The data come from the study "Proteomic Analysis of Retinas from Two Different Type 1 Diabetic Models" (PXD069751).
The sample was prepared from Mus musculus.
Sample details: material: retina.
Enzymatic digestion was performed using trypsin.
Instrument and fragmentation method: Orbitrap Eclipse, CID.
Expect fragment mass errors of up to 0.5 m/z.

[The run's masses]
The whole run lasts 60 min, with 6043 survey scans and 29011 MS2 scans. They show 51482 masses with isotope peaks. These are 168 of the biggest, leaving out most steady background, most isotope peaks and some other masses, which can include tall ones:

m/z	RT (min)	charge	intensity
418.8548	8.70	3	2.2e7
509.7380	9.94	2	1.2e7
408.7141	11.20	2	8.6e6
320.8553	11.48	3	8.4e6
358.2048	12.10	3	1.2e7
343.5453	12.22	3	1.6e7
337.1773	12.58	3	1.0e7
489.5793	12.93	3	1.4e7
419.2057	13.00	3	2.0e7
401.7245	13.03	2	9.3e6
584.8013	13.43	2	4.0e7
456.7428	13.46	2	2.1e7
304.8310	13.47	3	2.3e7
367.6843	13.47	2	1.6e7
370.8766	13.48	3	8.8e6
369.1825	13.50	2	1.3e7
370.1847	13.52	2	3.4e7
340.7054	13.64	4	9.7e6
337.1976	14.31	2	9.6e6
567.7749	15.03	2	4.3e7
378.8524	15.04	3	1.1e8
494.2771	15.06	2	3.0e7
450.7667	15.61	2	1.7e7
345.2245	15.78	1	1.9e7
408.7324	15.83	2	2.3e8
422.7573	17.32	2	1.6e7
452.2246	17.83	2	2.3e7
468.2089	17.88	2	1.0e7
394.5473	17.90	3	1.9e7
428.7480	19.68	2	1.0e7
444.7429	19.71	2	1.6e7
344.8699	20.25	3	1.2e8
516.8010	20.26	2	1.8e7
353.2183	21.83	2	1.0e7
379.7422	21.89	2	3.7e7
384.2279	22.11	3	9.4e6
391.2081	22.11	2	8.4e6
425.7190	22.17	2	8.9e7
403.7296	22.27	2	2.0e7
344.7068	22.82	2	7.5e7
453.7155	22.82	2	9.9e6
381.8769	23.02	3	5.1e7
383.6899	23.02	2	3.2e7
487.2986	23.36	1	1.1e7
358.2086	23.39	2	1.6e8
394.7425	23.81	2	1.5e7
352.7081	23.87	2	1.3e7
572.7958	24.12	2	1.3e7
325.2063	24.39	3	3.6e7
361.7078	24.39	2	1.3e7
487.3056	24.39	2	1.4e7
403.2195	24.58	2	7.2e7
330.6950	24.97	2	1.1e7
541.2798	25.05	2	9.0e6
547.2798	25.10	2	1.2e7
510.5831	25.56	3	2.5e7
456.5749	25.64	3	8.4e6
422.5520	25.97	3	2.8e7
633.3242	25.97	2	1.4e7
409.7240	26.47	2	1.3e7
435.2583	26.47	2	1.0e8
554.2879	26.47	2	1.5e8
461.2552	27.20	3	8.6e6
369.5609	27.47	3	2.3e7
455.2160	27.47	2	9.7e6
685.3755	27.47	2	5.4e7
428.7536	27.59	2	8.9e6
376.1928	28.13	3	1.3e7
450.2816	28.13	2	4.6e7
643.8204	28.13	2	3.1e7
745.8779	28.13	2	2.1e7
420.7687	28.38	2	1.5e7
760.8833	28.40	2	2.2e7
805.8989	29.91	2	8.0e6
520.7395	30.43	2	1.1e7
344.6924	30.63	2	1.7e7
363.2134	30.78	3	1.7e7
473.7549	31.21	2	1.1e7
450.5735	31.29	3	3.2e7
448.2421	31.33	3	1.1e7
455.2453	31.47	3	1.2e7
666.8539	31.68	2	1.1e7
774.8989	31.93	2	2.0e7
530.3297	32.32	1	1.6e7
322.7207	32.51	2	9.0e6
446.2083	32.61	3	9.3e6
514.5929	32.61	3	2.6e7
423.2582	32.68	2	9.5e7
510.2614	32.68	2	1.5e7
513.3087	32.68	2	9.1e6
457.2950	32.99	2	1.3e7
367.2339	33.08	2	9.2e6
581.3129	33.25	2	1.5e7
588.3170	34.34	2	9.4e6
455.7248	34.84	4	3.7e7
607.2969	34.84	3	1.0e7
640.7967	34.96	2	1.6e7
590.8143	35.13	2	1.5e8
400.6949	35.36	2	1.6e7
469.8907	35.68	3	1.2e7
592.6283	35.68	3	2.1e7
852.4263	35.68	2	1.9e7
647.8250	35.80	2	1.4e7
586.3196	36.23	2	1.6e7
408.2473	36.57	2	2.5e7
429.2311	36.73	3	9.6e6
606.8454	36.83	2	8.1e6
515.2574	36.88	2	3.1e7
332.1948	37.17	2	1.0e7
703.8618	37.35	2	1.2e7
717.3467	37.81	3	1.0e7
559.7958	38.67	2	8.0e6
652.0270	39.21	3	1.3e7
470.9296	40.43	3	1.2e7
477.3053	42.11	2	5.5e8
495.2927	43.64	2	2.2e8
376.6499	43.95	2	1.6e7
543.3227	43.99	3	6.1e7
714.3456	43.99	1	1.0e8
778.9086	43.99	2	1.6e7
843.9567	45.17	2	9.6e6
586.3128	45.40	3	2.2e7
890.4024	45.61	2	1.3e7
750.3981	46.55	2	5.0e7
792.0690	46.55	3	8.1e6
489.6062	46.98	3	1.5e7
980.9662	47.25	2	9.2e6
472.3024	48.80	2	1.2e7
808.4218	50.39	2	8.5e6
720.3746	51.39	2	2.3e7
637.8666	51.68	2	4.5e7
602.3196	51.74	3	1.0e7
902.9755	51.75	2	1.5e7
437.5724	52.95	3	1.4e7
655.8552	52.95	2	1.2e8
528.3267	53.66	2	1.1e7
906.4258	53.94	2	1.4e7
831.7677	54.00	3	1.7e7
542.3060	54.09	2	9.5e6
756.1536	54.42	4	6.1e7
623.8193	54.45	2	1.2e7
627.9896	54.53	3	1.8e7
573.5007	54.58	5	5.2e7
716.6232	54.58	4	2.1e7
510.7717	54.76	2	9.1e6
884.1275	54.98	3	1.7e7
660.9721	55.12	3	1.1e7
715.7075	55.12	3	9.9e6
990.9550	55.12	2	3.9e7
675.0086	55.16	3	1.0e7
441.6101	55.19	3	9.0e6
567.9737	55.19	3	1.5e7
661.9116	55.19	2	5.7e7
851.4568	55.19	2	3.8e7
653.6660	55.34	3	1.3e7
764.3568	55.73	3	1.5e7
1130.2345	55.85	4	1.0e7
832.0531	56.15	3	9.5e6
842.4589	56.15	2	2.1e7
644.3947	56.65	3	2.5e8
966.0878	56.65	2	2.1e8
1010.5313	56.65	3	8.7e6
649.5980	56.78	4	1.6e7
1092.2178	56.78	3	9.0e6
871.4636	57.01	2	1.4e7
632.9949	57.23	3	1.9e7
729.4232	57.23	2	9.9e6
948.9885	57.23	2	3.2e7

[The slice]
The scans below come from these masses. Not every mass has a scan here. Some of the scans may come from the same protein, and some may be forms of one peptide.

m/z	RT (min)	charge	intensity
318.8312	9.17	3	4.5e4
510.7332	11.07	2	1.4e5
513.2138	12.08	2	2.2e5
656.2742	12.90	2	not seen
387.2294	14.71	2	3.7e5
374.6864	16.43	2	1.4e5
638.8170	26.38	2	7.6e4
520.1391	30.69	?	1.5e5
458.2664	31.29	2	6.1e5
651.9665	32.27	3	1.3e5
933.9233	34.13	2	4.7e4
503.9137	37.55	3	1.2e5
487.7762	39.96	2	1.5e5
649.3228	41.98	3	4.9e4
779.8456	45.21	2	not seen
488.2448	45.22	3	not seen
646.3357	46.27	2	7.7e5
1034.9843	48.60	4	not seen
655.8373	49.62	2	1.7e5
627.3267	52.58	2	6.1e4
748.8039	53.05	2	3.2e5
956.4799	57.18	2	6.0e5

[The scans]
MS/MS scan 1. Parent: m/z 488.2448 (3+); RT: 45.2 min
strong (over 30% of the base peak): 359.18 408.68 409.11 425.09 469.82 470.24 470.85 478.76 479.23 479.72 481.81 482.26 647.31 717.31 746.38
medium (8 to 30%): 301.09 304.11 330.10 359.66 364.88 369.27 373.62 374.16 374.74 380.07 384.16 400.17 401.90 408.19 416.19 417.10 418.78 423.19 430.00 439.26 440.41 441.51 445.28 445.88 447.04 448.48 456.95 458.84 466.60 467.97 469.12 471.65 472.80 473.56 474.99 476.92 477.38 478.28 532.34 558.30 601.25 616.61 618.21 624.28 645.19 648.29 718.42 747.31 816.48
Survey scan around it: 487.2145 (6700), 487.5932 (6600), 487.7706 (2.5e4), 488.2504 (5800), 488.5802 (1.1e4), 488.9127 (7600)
Match: SQLSCVVVDDIER - confident
Source protein: Vesicle-fusing ATPase (Nsf, P46460)
Ion assignments: y5 at 647.31, b8²⁺ at 408.68, parent-H2O³⁺ at 482.26, b7²⁺ at 359.18, y6 at 746.38, b7 at 717.31, y7²⁺ at 423.19, y4 at 532.34, b6 at 618.21, y5 M+1 at 648.29, y6 M+1 at 747.31, y6²⁺ at 373.62, b4 at 416.19, y2 at 304.11, b7 M+1 at 718.42, y8²⁺ at 472.80, y11²⁺ at 624.28, b8 at 816.48

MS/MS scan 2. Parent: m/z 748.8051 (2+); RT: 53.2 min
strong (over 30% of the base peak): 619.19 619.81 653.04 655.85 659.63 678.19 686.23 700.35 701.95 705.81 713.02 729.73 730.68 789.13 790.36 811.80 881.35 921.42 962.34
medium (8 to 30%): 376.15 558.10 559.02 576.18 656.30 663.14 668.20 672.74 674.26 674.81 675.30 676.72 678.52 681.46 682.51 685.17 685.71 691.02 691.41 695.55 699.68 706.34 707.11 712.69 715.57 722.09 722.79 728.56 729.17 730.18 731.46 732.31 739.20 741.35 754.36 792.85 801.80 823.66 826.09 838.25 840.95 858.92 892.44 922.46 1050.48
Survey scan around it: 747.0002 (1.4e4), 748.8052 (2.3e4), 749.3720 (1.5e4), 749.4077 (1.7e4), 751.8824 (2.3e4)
Match: ECEDVMDWINDK - tentative
Source protein: Spectrin alpha chain, non-erythrocytic 1 (Sptan1, P16546), if the peptide is right
Ion assignments: y7 at 921.42, y6 at 790.36, b6 at 707.11, b5-H2O at 558.10, y3 at 376.15, y7 M+1 at 922.46, b5 at 576.18

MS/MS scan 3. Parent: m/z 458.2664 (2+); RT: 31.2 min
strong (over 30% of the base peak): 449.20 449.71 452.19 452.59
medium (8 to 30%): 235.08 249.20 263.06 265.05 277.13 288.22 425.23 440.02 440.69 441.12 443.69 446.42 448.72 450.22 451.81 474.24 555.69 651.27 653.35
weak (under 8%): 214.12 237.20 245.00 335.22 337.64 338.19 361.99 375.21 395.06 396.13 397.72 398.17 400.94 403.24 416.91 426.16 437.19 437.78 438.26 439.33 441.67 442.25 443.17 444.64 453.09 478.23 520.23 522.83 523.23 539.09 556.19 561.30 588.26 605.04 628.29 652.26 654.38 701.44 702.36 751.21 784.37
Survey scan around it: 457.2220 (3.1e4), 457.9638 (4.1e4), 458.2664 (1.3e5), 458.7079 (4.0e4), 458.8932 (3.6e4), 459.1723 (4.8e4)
Match: SSIPGVSIR - tentative or QILSADLR - doubtful
Source protein: Immunoglobulin-like and fibronectin type III domain-containing protein 1 (Igfn1, Q3KNY0), if the peptide is right
Ion assignments (best match): parent-H2O²⁺ at 449.20, y2 or b3 at 288.22, y4 at 474.24, b6-H2O at 523.23, y3 at 375.21

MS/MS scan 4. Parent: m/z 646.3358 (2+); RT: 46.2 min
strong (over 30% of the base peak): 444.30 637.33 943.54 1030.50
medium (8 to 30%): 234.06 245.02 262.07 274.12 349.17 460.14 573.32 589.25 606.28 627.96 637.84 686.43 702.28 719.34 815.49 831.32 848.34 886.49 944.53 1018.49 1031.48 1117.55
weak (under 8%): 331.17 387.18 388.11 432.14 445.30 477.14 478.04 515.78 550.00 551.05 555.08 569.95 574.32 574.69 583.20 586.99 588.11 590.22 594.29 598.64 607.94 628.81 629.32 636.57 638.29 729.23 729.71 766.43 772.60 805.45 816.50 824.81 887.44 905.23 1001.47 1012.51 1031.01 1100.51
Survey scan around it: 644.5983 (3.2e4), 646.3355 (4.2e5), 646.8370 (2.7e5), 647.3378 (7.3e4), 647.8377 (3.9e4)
Match: NFSGAELEGLVR - confident
Source protein: Vesicle-fusing ATPase (Nsf, P46460)
Ion assignments: y10 at 1030.50, parent-H2O²⁺ at 637.33, y9 at 943.54, y4 at 444.30, y7 at 815.49, b2 at 262.07, y5 at 573.32, b8 at 848.34, y6 at 686.43, a2 at 234.06, b11 at 1117.55, b6-NH3 at 589.25, b10 at 1018.49, b8-NH3 at 831.32, y2 at 274.12, y9 M+1 at 944.53, y8 at 886.49, b7 at 719.34, b2-NH3 at 245.02, b7-NH3 at 702.28, b3 at 349.17, b5-NH3 at 460.14, b6 at 606.28, b5 at 477.14, y5 M+1 at 574.32, y10²⁺ at 515.78, b3-H2O at 331.17, b10-NH3 at 1001.47, y7 M+1 at 816.50, y10-H2O at 1012.51, b11-NH3 at 1100.51, y3 at 387.18, y4 M+1 at 445.30, b5 M+1 at 478.04, b6-NH3 M+1 at 590.22

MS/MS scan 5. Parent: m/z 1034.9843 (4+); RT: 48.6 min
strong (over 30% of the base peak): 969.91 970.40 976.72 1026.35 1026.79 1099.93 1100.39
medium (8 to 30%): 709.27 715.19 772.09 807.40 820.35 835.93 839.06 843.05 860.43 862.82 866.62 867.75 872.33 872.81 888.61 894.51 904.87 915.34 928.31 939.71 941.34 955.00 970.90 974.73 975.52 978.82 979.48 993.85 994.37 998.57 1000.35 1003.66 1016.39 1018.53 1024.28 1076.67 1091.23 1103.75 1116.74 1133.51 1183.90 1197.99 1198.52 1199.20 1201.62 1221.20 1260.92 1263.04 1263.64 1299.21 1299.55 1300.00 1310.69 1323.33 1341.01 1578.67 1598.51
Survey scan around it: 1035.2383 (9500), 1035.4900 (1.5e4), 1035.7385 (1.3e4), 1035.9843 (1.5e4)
Match: LQAYLEDHAEEEANEEDVLGDETEEEEPKPIELPVK - fairly confident
Source protein: SAP domain-containing ribonucleoprotein (Sarnp, Q9D1J3)
Ion assignments: y17²⁺ at 969.91, b8 at 970.40, b19²⁺ at 1100.39, y18²⁺ at 1026.35, b14²⁺ at 807.40, y20²⁺ at 1133.51, b11 at 1299.55, b17²⁺ at 993.85, y21²⁺ at 1197.99

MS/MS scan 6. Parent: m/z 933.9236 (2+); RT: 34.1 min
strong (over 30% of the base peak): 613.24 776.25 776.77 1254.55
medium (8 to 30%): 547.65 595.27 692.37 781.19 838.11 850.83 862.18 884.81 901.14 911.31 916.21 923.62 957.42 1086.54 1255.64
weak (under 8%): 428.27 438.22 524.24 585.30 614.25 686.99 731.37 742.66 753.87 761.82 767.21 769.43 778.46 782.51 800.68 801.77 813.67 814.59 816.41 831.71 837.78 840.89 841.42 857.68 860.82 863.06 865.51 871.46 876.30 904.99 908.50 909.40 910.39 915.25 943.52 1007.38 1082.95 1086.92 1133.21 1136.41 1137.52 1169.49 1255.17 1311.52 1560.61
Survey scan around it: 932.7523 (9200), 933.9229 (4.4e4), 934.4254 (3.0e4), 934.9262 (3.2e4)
Match: GEEPAEPAEPEPTEAWK - confident
Source protein: Protein 4.1 (Epb41, P48193)
Ion assignments: y11 at 1254.55, b6 at 613.24, y14²⁺ at 776.77, y8 at 957.42, b8 at 781.19, b6-H2O at 595.27, y9 at 1086.54, y12²⁺ or b7-H2O at 692.37, b6 M+1 at 614.25, y15²⁺ at 840.89, b11 at 1136.41, y6 at 731.37, b9 at 910.39, b10 at 1007.38, a6 at 585.30

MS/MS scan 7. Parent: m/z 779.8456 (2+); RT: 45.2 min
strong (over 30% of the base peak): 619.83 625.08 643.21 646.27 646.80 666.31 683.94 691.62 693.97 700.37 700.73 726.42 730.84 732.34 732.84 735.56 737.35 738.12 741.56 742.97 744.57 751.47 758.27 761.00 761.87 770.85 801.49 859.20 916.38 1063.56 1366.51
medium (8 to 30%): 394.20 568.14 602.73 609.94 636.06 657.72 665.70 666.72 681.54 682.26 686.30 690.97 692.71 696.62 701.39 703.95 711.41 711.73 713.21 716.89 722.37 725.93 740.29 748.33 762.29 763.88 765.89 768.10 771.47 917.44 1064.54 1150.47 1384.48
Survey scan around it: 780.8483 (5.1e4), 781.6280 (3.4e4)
Match: GTFCSFDTPDEAIR - confident
Source protein: 4-aminobutyrate aminotransferase, mitochondrial (Abat, P61922)
Ion assignments: parent-H2O²⁺ at 770.85, y6 at 700.37, y8 at 916.38, y7 at 801.49, b6 at 643.21, b13-H2O at 1366.51, b8 at 859.20, y13²⁺ at 751.47, y9 at 1063.56, b7 at 758.27, b7-H2O at 740.29, y6-H2O at 682.26, b13 at 1384.48, y10 at 1150.47, y8 M+1 at 917.44, y9 M+1 at 1064.54

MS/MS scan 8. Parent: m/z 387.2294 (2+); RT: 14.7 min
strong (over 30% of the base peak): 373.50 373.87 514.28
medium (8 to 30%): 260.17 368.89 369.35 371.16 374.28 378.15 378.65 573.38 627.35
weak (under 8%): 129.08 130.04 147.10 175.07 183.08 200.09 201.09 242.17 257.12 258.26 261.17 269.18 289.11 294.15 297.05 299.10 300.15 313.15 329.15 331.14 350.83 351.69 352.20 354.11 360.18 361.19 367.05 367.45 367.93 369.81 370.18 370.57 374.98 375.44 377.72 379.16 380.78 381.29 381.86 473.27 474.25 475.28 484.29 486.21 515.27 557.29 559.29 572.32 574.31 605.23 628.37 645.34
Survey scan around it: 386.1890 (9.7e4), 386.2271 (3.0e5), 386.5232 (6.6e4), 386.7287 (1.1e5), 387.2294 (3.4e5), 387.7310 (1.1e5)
Match: KAAENIK - tentative
Ion assignments: b5 at 514.28, y2 at 260.17, parent-H2O²⁺ at 378.15, b6 at 627.35, y3 at 374.28, b2 at 200.09, y1 at 147.10, b5 M+1 at 515.27, y1-H2O at 129.08, y2-H2O at 242.17, y5-NH3 at 557.29, b2-NH3 at 183.08, y6 at 645.34

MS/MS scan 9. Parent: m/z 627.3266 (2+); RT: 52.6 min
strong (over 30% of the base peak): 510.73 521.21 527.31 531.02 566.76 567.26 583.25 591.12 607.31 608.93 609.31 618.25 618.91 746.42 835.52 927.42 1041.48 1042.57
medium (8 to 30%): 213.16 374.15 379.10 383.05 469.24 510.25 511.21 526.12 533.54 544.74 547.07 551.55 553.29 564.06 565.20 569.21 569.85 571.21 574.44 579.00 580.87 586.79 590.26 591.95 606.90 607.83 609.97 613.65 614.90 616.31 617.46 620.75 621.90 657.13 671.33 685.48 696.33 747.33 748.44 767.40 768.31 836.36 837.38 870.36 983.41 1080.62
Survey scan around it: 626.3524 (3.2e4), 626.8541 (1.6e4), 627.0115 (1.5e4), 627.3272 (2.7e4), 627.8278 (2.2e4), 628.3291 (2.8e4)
Match: LVNGCALNFFR - confident
Source protein: NADH dehydrogenase [ubiquinone] 1 alpha subcomplex subunit 8 (Ndufa8, Q9DCJ5)
Ion assignments: y9 at 1041.48, y9²⁺ at 521.21, y4 at 583.25, parent-H2O²⁺ at 618.25, y9 M+1 at 1042.57, y8 at 927.42, y4-H2O at 565.20, y6 at 767.40, b7 at 671.33, y7 at 870.36, b2 at 213.16, y3 at 469.24, y5 at 696.33

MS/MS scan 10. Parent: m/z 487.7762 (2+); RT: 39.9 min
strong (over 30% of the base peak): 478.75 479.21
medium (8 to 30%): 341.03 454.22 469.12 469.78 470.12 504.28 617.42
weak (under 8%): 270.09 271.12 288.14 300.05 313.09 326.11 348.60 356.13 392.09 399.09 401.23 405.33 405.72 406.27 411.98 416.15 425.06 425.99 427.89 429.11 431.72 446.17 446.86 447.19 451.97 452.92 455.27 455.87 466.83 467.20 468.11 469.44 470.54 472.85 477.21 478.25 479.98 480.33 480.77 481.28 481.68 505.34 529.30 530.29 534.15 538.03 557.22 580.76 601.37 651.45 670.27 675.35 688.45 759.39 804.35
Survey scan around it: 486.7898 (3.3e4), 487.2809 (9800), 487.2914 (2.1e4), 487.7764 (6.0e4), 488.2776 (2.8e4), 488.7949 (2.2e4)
Match: QSAALCLLR - confident
Source protein: AP-2 complex subunit alpha-2 (Ap2a2, P17427) (or a close relative)
Ion assignments: parent-H2O²⁺ at 478.75, y4 at 504.28, y5 at 617.42, b5-NH3 at 454.22, b4-NH3 at 341.03, y2-NH3 at 271.12, y2 at 288.14, y3 at 401.23, y4 M+1 at 505.34, b6-NH3 at 557.22, y6 at 688.45, b7-NH3 at 670.27, b5-NH3 M+1 at 455.27, y7 at 759.39

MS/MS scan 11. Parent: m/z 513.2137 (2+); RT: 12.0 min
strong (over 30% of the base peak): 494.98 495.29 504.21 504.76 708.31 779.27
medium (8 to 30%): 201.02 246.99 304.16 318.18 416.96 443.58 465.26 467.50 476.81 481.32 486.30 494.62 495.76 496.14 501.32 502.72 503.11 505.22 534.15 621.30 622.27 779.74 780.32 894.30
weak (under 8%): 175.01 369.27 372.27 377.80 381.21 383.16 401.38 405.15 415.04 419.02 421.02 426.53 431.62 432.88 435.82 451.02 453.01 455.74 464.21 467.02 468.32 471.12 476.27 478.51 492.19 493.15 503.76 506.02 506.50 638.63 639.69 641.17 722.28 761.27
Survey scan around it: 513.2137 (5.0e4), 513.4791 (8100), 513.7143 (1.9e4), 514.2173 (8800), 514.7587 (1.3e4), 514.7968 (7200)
Match: MDASSTEER - confident
Source protein: Secretagogin (Scgn, Q91WD9)
Ion assignments: parent-H2O²⁺ at 504.21, y7 at 779.27, y6 at 708.31, y8 at 894.30, b2 at 246.99, y5 at 621.30, y4 at 534.15, b3 at 318.18, y5 M+1 at 622.27, y2 at 304.16, b4 at 405.15, y7-H2O at 761.27, b7 at 722.28, b5 at 492.19, y1 at 175.01

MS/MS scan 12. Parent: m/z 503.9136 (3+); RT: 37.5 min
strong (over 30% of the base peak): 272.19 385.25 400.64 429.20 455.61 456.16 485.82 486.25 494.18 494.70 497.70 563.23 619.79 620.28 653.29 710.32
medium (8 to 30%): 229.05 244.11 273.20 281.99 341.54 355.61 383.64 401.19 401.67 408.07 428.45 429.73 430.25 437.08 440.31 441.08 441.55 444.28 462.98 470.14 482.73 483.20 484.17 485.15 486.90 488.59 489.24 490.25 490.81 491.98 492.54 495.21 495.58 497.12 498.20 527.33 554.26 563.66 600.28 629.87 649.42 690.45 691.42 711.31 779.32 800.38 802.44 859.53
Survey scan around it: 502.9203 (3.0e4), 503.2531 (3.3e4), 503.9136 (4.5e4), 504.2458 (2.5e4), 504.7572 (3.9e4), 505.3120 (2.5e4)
Match: DHGPVFGPCSQLPR - fairly confident
Source protein: Retinaldehyde-binding protein 1 (Rlbp1, Q9Z275)
Ion assignments: y7²⁺ at 400.64, b12²⁺ at 619.79, y8²⁺ at 429.20, b11²⁺ at 563.23, b7 at 710.32, b6 at 653.29, b9²⁺ at 455.61, y2 at 272.19, y3 at 385.25, parent-H2O³⁺ at 498.20, b7²⁺ at 355.61, y7 at 800.38, b7 M+1 at 711.31, y5 at 600.28

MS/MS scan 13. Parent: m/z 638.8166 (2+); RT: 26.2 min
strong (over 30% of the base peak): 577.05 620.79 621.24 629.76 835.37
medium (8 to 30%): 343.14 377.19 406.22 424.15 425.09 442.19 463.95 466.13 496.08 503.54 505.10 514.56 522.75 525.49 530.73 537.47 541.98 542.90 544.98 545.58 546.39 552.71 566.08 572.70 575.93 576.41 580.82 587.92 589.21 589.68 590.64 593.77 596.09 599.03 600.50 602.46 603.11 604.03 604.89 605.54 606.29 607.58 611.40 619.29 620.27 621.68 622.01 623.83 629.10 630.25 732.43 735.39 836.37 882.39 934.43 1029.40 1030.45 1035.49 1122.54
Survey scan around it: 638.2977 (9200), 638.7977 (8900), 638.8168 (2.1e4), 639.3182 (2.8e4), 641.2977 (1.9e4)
Match: GPSTVTDLEETK - confident
Source protein: AP-2 complex subunit alpha-2 (Ap2a2, P17427)
Ion assignments: y7 at 835.37, parent-H2O²⁺ at 629.76, b10 at 1029.40, y8 at 934.43, b5 at 442.19, y5 at 619.29, y7 M+1 at 836.37, y9 at 1035.49, y10 at 1122.54, b4 at 343.14, b9-H2O at 882.39, y3 at 377.19, b5-H2O at 424.15

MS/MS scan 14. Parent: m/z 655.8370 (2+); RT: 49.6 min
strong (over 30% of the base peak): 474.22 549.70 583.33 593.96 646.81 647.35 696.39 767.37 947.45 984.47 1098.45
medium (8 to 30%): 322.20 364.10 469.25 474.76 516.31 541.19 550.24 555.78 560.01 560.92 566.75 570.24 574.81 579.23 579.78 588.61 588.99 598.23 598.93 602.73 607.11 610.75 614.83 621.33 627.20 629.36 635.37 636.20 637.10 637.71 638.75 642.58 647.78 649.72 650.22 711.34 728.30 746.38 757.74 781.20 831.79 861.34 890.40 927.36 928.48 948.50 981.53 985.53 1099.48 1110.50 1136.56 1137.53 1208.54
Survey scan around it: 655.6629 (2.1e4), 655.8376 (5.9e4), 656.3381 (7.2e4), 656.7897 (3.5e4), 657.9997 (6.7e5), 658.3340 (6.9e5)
Compared with scan 9, the neutral mass is about 57.02 Da heavier. Recurring here: that scan's y3, y4, y5 and y6. Moved by the same mass, divided by the ion's charge: that scan's b7 to 728.30, y7 to 927.36, y8 to 984.47, y9 to 1098.45, y9²⁺ to 549.70.
Match: LVNGC(cam)ALNFFR - confident
Source protein: NADH dehydrogenase [ubiquinone] 1 alpha subcomplex subunit 8 (Ndufa8, Q9DCJ5)
Ion assignments: y9²⁺ at 549.70, y4 at 583.33, y9 at 1098.45, parent-H2O²⁺ at 646.81, y8 at 984.47, y5 at 696.39, y6 at 767.37, y9 M+1 at 1099.48, y3 at 469.25, y2 at 322.20, b6-NH3 at 598.23, y7 at 927.36, b7-NH3 at 711.34, y8 M+1 at 985.53, b7 at 728.30, a5 at 516.31, b10 at 1136.56, y7 M+1 at 928.48

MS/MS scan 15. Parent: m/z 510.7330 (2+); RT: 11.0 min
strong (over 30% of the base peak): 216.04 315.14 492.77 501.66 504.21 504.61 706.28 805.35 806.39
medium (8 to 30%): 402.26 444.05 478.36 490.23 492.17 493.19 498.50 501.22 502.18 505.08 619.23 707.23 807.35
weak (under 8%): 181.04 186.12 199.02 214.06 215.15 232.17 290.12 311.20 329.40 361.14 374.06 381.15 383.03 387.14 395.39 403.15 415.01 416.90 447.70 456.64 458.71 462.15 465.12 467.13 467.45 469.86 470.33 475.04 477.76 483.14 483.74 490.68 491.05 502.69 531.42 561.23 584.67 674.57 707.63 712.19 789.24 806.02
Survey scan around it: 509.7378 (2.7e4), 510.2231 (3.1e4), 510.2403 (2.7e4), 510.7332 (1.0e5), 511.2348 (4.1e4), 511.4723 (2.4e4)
Match: SQVSEEEGR - confident
Source protein: Protein 4.1 (Epb41, P48193)
Ion assignments: y7 at 805.35, y6 at 706.28, parent-H2O²⁺ at 501.66, b2 at 216.04, b3 at 315.14, y5 at 619.23, y6 M+1 at 707.23, y4 at 490.23, b4 at 402.26, y2 at 232.17, y3 at 361.14, b7 at 789.24, b2-NH3 at 199.02

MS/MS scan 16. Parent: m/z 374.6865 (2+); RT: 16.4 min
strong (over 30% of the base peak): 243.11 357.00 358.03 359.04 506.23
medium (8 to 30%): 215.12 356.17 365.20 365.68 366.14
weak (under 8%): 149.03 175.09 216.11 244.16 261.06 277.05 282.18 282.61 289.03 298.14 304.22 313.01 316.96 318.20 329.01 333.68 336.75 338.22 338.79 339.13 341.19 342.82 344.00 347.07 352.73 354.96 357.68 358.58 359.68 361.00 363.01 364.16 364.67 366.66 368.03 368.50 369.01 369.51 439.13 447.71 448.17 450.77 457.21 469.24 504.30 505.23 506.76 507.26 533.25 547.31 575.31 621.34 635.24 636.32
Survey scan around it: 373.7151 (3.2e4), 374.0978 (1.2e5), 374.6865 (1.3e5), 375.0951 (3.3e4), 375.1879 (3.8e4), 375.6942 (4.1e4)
Match: GADLMNK - leaning
Source protein: TBC1 domain family member 5 (Tbc1d5, Q80XQ2), if the peptide is right
Ion assignments: b4 at 357.00, y2-H2O at 243.11, parent-H2O²⁺ at 365.68, b4-H2O at 339.13

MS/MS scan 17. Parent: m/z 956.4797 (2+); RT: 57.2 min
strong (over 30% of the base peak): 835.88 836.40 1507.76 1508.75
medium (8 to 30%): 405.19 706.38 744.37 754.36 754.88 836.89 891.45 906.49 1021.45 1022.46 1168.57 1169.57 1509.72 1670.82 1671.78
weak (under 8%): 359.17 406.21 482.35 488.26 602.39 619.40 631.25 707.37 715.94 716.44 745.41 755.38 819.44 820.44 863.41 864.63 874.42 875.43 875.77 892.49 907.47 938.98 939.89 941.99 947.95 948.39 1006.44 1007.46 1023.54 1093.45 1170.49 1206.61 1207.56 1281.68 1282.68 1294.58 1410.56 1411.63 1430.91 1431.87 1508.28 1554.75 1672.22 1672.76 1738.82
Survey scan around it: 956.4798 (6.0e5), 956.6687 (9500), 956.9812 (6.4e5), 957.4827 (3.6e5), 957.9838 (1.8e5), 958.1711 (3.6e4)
Match: LQYPELFDSLSMEALR - confident
Source protein: Retinaldehyde-binding protein 1 (Rlbp1, Q9Z275)
Ion assignments: y14²⁺ at 836.40, y13 at 1507.76, y9 at 1021.45, y10 at 1168.57, y6 at 706.38, y9 M+1 at 1022.46, y13²⁺ at 754.88, b7 at 891.45, b3 at 405.19, y14 at 1670.82, b6 at 744.37, y8 at 906.49, b7 M+1 at 892.49, y6 M+1 at 707.37, b10 at 1206.61, y8 M+1 at 907.47, y5 at 619.40, y11 at 1281.68, y7 at 819.44, y3 at 359.17, y4 at 488.26, b3 M+1 at 406.21, a6 at 716.44, b9 at 1093.45, y12 at 1410.56, b8 at 1006.44, y12 M+1 at 1411.63, y5-NH3 at 602.39, a7 at 863.41, b5 at 631.25, b7-NH3 at 874.42

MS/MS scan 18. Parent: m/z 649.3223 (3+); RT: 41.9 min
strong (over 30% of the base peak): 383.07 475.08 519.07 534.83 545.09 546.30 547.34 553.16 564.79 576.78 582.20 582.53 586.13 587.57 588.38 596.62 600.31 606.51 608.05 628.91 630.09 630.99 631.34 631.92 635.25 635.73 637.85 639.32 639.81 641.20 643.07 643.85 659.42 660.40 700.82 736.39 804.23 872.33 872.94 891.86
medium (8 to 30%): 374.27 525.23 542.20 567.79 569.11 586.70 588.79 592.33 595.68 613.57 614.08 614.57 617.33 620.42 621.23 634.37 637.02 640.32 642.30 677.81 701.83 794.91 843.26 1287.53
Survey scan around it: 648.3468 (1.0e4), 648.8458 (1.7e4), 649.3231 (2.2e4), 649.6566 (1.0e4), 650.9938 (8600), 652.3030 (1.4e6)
Match: VCIDSEHSSDTLLATLNK - fairly confident
Source protein: Copper transport protein ATOX1 (Atox1, O08997)
Ion assignments: y6 at 659.42, y5 at 546.30, b13²⁺ at 700.82, b14²⁺ at 736.39, y4 at 475.08, y16²⁺ at 872.94, y5 M+1 at 547.34, y11²⁺ or y16³⁺ at 582.20, y6 M+1 at 660.40, y3 at 374.27, b12 at 1287.53, b16²⁺ or a8 at 843.26

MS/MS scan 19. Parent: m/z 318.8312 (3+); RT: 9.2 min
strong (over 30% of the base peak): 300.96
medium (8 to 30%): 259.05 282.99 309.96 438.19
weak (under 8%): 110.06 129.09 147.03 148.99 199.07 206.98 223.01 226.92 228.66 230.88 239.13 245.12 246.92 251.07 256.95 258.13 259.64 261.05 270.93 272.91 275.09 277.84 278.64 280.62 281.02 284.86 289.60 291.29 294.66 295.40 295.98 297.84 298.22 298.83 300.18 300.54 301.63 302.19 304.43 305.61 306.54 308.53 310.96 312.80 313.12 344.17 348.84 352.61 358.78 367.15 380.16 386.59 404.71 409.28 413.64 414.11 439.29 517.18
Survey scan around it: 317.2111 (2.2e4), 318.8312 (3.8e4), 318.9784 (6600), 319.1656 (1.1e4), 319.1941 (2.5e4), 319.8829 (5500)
Match: HLEHAGYK - confident
Source protein: Phosphomannomutase 2 (Pmm2, Q9Z2M7)
Ion assignments: b4²⁺ at 259.05, y2 at 309.96, y4 at 438.19, b5²⁺ at 294.66, b3 at 380.16, a2 at 223.01, y7²⁺ at 409.28, b2 at 251.07, y4 M+1 at 439.29, b4 at 517.18

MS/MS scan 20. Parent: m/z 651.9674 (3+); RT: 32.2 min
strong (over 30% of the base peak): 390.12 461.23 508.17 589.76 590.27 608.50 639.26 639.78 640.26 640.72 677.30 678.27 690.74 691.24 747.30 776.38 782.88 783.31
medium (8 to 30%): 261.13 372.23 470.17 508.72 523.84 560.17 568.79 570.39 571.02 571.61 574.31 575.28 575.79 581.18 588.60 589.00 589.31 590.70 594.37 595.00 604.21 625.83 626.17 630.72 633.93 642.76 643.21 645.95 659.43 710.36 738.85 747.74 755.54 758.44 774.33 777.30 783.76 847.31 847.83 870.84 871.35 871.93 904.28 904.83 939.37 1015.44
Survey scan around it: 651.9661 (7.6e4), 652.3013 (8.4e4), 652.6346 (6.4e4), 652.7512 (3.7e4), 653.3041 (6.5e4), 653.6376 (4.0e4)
Match: NVDKNDEAEYVCIAENK - confident
Source protein: Neural cell adhesion molecule 1 (Ncam1, P13595)
Ion assignments: b10²⁺ at 589.76, y6 at 677.30, b14²⁺ at 782.88, b11²⁺ at 639.26, b9²⁺ at 508.17, b13²⁺ at 747.30, y7 at 776.38, y6 M+1 at 678.27, y4 at 461.23, y3 at 390.12, b12²⁺ at 690.74, b15²⁺ at 847.31, b9 at 1015.44, y10²⁺ at 570.39, b16²⁺ at 904.83, y7 M+1 at 777.30, y5 at 574.31, y15²⁺ at 870.84, y2 at 261.13, y8²⁺ at 470.17, y8 at 939.37

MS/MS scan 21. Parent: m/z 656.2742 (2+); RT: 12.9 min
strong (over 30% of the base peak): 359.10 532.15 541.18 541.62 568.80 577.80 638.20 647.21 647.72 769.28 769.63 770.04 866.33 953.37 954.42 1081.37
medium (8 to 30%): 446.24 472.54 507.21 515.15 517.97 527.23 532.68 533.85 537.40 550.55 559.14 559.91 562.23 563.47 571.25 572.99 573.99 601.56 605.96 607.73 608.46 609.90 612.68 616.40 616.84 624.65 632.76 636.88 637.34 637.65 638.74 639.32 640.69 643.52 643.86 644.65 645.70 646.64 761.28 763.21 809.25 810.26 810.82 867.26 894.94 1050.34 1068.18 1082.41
Match: MVQSGGCSANDSR - confident
Source protein: Calcium-dependent secretion activator 1 (Cadps, Q80TJ1)
Ion assignments: y10 at 953.37, y11²⁺ at 541.18, y9 at 866.33, parent-H2O²⁺ at 647.21, y11 at 1081.37, b3 at 359.10, y10 M+1 at 954.42, y8 at 809.25, y11 M+1 at 1082.41, b4 at 446.24, y5 at 562.23, y9 M+1 at 867.26, b11 at 1050.34, y8 M+1 at 810.26

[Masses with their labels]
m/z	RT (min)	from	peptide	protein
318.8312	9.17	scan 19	HLEHAGYK	Pmm2
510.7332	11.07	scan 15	SQVSEEEGR	Epb41
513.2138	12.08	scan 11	MDASSTEER	Scgn
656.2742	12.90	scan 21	MVQSGGCSANDSR	Cadps
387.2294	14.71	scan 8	KAAENIK (uncertain)	-
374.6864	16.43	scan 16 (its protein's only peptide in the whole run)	GADLMNK (uncertain)	Tbc1d5, if the peptide is right (rests on one peptide)
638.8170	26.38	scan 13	GPSTVTDLEETK	Ap2a2
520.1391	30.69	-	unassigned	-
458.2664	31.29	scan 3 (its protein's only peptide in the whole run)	SSIPGVSIR (uncertain)	Igfn1, if the peptide is right (rests on one peptide)
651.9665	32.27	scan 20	NVDKNDEAEYVCIAENK	Ncam1
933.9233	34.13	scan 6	GEEPAEPAEPEPTEAWK	Epb41
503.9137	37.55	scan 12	DHGPVFGPCSQLPR	Rlbp1
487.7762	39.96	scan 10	QSAALCLLR	Ap2a2 (or a close relative)
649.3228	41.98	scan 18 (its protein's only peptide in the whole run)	VCIDSEHSSDTLLATLNK	Atox1 (rests on one peptide)
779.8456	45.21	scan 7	GTFCSFDTPDEAIR	Abat
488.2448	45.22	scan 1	SQLSCVVVDDIER	Nsf
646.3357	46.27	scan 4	NFSGAELEGLVR	Nsf
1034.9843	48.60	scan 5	LQAYLEDHAEEEANEEDVLGDETEEEEPKPIELPVK	Sarnp
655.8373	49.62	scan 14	LVNGC(cam)ALNFFR	Ndufa8
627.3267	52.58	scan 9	LVNGCALNFFR	Ndufa8
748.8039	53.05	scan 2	ECEDVMDWINDK (only a guess)	Sptan1, if the peptide is right
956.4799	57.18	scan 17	LQYPELFDSLSMEALR	Rlbp1

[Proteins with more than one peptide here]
- Scans 1 and 4: 2 peptides of Vesicle-fusing ATPase (Nsf, P46460). These scans cover residues 435-446 and 595-607 of its 744 residues.
- Scans 6 and 15: 2 peptides of Protein 4.1 (Epb41, P48193). These scans cover residues 94-102 and 593-609 of its 858 residues.
- Scans 10 and 13: 2 peptides of AP-2 complex subunit alpha-2 (Ap2a2, P17427). These scans cover residues 166-174 and 620-631 of its 938 residues. 1 of the peptides could also come from a close relative.
- Scans 12 and 17: 2 peptides of Retinaldehyde-binding protein 1 (Rlbp1, Q9Z275). These scans cover residues 29-42 and 122-137 of its 317 residues.